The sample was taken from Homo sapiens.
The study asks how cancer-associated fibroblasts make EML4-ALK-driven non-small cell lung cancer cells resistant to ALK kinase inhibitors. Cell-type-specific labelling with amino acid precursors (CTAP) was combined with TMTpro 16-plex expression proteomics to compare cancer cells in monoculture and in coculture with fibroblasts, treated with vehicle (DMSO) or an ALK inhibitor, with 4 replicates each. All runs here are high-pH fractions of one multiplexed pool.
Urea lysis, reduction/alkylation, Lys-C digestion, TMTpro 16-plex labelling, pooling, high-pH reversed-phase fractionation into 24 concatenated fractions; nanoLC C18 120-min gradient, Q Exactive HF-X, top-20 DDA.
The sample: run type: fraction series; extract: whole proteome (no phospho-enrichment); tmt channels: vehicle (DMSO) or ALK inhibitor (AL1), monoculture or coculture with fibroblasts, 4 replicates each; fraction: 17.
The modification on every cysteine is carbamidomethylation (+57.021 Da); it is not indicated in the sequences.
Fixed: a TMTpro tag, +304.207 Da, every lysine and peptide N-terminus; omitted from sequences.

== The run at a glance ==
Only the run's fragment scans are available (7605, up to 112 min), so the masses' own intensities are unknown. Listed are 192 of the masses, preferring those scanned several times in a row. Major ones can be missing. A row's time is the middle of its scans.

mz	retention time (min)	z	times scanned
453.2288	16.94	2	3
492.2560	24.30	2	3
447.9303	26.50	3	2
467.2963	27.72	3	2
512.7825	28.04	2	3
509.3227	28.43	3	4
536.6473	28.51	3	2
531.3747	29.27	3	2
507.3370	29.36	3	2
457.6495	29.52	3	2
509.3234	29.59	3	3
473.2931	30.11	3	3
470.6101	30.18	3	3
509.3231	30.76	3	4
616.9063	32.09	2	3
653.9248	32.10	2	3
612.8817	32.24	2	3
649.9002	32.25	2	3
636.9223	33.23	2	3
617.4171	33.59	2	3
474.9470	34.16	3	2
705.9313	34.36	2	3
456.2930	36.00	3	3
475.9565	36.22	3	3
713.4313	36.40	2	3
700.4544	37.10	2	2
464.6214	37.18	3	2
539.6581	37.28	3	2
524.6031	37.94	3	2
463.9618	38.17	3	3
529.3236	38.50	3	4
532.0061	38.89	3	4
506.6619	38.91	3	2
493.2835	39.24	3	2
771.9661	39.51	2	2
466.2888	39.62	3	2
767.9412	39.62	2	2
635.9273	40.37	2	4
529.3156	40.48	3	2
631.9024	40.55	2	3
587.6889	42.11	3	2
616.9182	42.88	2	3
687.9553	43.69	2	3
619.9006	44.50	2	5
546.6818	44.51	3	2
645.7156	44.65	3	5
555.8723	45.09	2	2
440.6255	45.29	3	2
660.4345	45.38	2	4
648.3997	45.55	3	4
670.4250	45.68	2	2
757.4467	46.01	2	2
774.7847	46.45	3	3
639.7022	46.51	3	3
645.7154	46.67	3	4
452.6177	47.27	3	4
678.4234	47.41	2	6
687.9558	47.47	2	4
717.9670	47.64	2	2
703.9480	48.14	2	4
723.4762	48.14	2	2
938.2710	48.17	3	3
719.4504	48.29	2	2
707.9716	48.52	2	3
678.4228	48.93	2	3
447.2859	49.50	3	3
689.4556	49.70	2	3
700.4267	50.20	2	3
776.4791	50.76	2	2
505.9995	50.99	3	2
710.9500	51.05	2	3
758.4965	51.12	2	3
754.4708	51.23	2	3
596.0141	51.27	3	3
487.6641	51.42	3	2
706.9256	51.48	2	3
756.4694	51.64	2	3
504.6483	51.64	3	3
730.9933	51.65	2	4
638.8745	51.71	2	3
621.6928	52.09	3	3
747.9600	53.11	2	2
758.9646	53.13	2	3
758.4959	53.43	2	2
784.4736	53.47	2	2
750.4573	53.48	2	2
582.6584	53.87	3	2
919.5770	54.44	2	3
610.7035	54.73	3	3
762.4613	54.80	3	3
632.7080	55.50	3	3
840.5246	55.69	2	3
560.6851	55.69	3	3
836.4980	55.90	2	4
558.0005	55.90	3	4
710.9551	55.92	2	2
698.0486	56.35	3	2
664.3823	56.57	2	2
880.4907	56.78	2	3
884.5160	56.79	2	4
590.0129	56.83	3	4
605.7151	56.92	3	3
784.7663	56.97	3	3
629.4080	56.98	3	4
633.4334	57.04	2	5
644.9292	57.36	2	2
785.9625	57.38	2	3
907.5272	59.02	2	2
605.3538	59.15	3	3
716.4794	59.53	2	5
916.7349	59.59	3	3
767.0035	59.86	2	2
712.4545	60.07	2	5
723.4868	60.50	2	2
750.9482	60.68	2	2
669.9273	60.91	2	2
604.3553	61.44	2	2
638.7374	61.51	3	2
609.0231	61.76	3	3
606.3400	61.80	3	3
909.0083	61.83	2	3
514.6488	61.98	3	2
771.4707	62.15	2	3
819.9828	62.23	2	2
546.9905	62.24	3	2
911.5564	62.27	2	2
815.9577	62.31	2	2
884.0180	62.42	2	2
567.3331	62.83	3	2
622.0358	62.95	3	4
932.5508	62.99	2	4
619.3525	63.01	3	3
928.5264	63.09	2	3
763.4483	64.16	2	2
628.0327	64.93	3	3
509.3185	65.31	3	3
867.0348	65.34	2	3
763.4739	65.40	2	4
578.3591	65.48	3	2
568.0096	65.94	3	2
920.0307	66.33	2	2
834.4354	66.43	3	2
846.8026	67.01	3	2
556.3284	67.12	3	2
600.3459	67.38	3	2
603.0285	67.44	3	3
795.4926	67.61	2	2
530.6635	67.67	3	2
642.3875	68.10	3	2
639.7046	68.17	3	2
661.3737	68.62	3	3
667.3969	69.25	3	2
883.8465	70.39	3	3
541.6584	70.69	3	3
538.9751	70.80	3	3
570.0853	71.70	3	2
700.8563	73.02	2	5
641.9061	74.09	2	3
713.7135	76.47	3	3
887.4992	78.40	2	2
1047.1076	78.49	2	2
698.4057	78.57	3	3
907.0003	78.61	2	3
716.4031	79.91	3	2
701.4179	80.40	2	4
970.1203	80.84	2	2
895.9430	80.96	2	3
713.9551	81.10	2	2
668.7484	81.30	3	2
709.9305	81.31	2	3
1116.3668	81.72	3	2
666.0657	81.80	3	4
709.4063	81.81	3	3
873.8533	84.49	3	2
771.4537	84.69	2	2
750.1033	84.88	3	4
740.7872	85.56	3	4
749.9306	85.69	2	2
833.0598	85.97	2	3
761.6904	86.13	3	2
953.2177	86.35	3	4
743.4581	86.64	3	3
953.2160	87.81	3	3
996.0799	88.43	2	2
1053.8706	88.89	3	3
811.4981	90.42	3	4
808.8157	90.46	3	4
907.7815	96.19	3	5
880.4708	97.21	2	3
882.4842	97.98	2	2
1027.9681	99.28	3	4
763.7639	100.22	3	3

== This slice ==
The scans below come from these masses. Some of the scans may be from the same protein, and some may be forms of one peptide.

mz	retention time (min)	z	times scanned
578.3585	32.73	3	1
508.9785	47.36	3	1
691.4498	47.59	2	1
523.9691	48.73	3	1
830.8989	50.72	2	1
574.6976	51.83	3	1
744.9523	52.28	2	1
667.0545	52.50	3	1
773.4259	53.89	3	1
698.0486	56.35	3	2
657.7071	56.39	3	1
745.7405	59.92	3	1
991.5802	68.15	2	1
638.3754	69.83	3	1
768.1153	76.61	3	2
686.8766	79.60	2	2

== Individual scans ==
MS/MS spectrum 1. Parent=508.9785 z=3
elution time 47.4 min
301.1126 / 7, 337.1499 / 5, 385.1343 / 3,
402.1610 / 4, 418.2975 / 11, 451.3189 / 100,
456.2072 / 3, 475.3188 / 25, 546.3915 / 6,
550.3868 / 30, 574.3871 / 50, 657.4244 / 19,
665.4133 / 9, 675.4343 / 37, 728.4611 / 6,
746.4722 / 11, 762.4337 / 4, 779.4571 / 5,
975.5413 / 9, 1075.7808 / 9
Top candidate: LGVTANDVK
ID confidence: very strong
Not ruled out: n/a
From: Malate dehydrogenase, cytoplasmic (MDH1, P40925)
What each peak is:
mz,ion
451.3189,y1
550.3868,y2
665.4133,y3
779.4571,y4
418.2975,b1
475.3188,b2
574.3871,b3
675.4343,b4
746.4722,b5
975.5413,b7
762.4337,y4-NH3
657.4244,b4-H2O
728.4611,b5-H2O
546.3915,a3
301.1126,AND internal
402.1610,TAND internal

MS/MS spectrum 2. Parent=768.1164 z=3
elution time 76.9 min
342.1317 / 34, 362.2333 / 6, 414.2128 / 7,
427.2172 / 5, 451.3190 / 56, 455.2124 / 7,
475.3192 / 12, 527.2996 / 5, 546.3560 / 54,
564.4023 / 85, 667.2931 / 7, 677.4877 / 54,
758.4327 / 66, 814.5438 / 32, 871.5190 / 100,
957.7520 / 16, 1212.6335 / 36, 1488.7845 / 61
Top candidate: GLAPDLPEDLYHLIK
ID confidence: very strong
Not ruled out: n/a
From: Small ribosomal subunit protein uS15 (RPS13, P62277)
What each peak is:
mz,ion
451.3190,y1
564.4023,y2
677.4877,y3
814.5438,y4
362.2333,b1
475.3192,b2
546.3560,b3
758.4327,b5
871.5190,b6
1212.6335,b9
1488.7845,b11
414.2128,LYH internal
455.2124,DLPE internal
527.2996,LYHL internal
667.2931,PDLPED internal

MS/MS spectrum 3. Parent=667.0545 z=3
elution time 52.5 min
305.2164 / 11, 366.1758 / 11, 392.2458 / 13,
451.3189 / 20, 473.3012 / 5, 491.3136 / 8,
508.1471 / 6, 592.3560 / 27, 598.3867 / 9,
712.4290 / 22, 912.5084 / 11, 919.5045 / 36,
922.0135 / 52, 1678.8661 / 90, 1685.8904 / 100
Top candidate: SVTPERIAENFK
ID confidence: very strong
Not ruled out: n/a
From: Aldo-keto reductase family 1 member B1 (AKR1B1, P15121)
What each peak is:
mz,ion
451.3189,y1
598.3867,y2
712.4290,y3
912.5084,y5
392.2458,b1
491.3136,b2
592.3560,b3
473.3012,b2-H2O
305.2164,whole tag

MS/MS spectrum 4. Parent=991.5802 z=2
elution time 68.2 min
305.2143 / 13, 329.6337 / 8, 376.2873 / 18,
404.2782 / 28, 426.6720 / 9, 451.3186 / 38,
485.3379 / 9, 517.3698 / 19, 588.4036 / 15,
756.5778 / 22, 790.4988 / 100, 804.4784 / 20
Top candidate: VIASELGSMPELK
ID confidence: very strong
Not ruled out: n/a
From: Leucine--tRNA ligase, cytoplasmic (LARS1, Q9P2J5)
What each peak is:
mz,ion
451.3186,y1
790.4988,y4
404.2782,b1
517.3698,b2
588.4036,b3
804.4784,b5
376.2873,a1
305.2143,whole tag

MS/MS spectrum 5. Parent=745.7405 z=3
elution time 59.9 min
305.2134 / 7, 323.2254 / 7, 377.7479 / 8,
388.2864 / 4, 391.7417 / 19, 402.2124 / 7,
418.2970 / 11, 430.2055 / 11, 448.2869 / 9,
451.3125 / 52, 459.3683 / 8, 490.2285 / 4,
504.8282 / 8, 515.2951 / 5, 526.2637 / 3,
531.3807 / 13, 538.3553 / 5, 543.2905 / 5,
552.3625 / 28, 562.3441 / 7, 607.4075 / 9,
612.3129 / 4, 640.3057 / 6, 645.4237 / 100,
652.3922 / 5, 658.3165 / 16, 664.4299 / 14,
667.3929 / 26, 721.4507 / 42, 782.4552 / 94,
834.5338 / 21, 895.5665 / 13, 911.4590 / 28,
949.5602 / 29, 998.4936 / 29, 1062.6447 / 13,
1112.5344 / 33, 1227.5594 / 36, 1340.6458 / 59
Top candidate: LLNHILDNSEDDTK
ID confidence: very strong
Not ruled out: n/a
From: Proteasome activator complex subunit 4 (PSME4, Q14997)
What each peak is:
mz,ion
552.3625,y2
667.3929,y3
911.4590,y5
998.4936,y6
1112.5344,y7
1227.5594,y8
1340.6458,y9
418.2970,b1
531.3807,b2
645.4237,b3
391.7417,b4 2+
895.5665,b5
448.2869,b5 2+
504.8282,b6 2+
562.3441,b7 2+
305.2134,whole tag

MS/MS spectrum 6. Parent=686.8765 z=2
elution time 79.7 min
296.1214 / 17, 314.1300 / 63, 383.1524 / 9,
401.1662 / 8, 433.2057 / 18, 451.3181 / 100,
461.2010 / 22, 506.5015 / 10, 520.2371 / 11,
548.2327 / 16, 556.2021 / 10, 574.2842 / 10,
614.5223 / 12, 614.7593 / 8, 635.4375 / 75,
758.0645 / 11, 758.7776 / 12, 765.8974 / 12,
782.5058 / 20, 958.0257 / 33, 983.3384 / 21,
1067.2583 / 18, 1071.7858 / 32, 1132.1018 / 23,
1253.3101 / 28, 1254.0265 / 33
Top candidate: no confident match

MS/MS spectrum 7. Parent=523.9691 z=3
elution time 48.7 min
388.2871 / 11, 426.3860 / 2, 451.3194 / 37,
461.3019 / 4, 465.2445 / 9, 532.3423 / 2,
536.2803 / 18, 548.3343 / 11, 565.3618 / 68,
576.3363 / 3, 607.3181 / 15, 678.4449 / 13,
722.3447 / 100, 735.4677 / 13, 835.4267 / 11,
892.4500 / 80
Top candidate: CAADLGLNK
ID confidence: very strong
Not ruled out: n/a
From: Adenosine 5'-monophosphoramidase HINT1 (HINT1, P49773)
What each peak is:
mz,ion
451.3194,y1
565.3618,y2
678.4449,y3
735.4677,y4
465.2445,b1
536.2803,b2
607.3181,b3
722.3447,b4
835.4267,b5
892.4500,b6
548.3343,y2-NH3

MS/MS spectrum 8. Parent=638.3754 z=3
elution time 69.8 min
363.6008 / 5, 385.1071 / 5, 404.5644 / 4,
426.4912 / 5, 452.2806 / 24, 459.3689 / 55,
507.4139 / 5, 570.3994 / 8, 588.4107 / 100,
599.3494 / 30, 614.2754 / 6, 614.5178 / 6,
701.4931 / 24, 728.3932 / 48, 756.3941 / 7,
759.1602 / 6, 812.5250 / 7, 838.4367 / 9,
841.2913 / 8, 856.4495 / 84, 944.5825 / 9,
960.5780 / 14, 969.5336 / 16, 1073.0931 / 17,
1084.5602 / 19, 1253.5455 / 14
Top candidate: unidentified

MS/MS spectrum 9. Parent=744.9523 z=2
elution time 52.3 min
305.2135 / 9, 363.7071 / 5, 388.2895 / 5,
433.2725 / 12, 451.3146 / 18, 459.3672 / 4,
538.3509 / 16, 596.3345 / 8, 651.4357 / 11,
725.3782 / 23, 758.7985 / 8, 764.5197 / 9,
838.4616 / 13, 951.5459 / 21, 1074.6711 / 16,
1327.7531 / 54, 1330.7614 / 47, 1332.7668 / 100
Top candidate: QYELLSK
ID confidence: very strong
Not ruled out: n/a
From: Schlafen family member 5 (SLFN5, Q08AF3)
What each peak is:
mz,ion
451.3146,y1
538.3509,y2
651.4357,y3
764.5197,y4
433.2725,b1
596.3345,b2
725.3782,b3
838.4616,b4
951.5459,b5
305.2135,whole tag

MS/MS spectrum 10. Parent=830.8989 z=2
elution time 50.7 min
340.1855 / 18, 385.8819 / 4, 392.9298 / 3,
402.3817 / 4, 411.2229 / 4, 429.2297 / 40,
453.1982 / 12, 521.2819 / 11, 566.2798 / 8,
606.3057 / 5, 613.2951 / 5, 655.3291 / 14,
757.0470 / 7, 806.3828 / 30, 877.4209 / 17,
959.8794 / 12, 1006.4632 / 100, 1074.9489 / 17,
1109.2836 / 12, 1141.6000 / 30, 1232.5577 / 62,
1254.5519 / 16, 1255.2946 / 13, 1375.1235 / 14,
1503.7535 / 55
Top candidate: GDEAEAEPEPELA
ID confidence: strong
Not ruled out: n/a
From: Endoplasmic reticulum protein SC65 (P3H4, Q92791)
What each peak is:
mz,ion
429.2297,y4
655.3291,y6
606.3057,b3
806.3828,b5
877.4209,b6
1006.4632,b7
1232.5577,b9
411.2229,y4-H2O
340.1855,PEL internal
453.1982,EPEP internal
566.2798,PEPEL internal

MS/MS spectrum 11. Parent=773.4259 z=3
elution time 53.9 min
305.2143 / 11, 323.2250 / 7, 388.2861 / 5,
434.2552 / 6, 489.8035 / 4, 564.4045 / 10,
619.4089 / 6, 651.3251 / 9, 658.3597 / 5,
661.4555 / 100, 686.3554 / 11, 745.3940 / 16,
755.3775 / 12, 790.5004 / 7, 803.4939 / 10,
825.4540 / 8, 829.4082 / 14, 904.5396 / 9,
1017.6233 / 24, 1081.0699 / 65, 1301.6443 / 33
Top candidate: FSFRSQEDLNEPIK
ID confidence: strong
Not ruled out: n/a
From: CLIP-associating protein 1 (CLASP1, Q7Z460)
What each peak is:
mz,ion
564.4045,y2
661.4555,y3
790.5004,y4
904.5396,y5
1017.6233,y6
1301.6443,b8
651.3251,b8 2+
829.4082,b11 2+
825.4540,b4-NH3
305.2143,whole tag

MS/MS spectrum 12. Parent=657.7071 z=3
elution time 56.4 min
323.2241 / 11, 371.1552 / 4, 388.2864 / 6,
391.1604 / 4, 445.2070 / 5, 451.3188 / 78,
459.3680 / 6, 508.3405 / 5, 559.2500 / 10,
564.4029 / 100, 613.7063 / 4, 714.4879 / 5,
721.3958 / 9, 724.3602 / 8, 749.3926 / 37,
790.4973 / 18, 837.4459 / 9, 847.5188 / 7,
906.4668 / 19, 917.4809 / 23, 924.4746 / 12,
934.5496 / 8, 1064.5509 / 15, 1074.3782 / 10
Top candidate: ACSTLSLSGPELK
ID confidence: very strong
Not ruled out: n/a
From: Protein Shroom3 (SHROOM3, Q8TF72)
What each peak is:
mz,ion
451.3188,y1
564.4029,y2
790.4973,y4
847.5188,y5
934.5496,y6
724.3602,b4
837.4459,b5
924.4746,b6
906.4668,b6-H2O
371.1552,SGPE internal

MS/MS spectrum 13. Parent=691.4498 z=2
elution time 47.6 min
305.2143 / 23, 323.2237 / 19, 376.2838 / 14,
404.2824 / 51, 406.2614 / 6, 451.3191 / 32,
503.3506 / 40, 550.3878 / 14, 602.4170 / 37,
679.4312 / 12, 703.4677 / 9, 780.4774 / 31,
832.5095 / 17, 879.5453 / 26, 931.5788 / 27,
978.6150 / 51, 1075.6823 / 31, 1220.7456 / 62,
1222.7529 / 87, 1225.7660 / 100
Top candidate: VVVTEVK
ID confidence: very strong
Not ruled out: n/a
From: Nuclear pore complex protein Nup50 (NUP50, Q9UKX7)
What each peak is:
mz,ion
451.3191,y1
550.3878,y2
679.4312,y3
780.4774,y4
879.5453,y5
978.6150,y6
404.2824,b1
503.3506,b2
602.4170,b3
703.4677,b4
832.5095,b5
931.5788,b6
376.2838,a1
305.2143,whole tag

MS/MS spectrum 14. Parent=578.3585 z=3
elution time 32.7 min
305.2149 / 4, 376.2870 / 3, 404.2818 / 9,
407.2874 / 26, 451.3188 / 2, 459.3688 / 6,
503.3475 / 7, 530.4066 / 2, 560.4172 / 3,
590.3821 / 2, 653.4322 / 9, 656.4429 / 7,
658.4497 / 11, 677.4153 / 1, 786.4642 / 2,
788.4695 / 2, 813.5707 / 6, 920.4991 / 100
Top candidate: none found

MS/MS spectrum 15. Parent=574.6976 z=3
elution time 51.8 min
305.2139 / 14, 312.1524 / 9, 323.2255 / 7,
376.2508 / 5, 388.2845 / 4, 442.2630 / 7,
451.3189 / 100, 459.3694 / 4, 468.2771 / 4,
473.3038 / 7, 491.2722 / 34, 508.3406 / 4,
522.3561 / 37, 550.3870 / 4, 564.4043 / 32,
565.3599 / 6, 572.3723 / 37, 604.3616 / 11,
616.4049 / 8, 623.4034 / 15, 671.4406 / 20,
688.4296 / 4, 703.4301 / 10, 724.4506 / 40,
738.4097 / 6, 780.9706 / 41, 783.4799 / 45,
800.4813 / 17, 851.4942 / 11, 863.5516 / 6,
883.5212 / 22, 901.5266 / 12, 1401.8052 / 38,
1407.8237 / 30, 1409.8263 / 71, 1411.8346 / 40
Top candidate: ADLVREAVIK
ID confidence: very strong
Not ruled out: n/a
From: RAB11-binding protein RELCH (RELCH, Q9P260)
What each peak is:
mz,ion
451.3189,y1
564.4043,y2
863.5516,y5
616.4049,y8 2+
376.2508,b1
491.2722,b2
604.3616,b3
703.4301,b4
305.2139,whole tag

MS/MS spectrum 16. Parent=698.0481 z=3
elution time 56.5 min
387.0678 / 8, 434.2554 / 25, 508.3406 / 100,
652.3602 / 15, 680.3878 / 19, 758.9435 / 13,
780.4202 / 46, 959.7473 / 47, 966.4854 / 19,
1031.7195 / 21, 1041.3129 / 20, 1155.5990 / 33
Top candidate: EAFQLFDRTGDGK
ID confidence: very strong
Not ruled out: n/a
From: Myosin light polypeptide 6 (MYL6, P60660)
What each peak is:
mz,ion
508.3406,y2
680.3878,y4
434.2554,b1
652.3602,b3
780.4202,b4
1155.5990,b7

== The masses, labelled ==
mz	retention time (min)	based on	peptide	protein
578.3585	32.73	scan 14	not assigned	-
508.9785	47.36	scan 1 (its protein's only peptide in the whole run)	LGVTANDVK	MDH1 (rests on one peptide)
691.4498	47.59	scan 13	VVVTEVK	NUP50
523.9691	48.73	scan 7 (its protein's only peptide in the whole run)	CAADLGLNK	HINT1 (rests on one peptide)
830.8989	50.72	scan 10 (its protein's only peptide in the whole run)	GDEAEAEPEPELA	P3H4 (rests on one peptide)
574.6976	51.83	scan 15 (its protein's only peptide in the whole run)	ADLVREAVIK	RELCH (rests on one peptide)
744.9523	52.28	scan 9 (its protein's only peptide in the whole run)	QYELLSK	SLFN5 (rests on one peptide)
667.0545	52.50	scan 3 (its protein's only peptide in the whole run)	SVTPERIAENFK	AKR1B1 (rests on one peptide)
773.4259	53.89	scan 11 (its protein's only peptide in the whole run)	FSFRSQEDLNEPIK	CLASP1 (rests on one peptide)
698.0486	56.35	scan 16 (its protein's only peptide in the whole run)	EAFQLFDRTGDGK	MYL6 (rests on one peptide)
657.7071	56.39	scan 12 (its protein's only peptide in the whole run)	ACSTLSLSGPELK	SHROOM3 (rests on one peptide)
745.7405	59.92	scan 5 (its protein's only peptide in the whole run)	LLNHILDNSEDDTK	PSME4 (rests on one peptide)
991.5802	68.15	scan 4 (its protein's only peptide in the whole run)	VIASELGSMPELK	LARS1 (rests on one peptide)
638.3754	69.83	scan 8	not assigned	-
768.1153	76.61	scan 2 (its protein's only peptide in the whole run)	GLAPDLPEDLYHLIK	RPS13 (rests on one peptide)
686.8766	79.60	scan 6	not assigned	-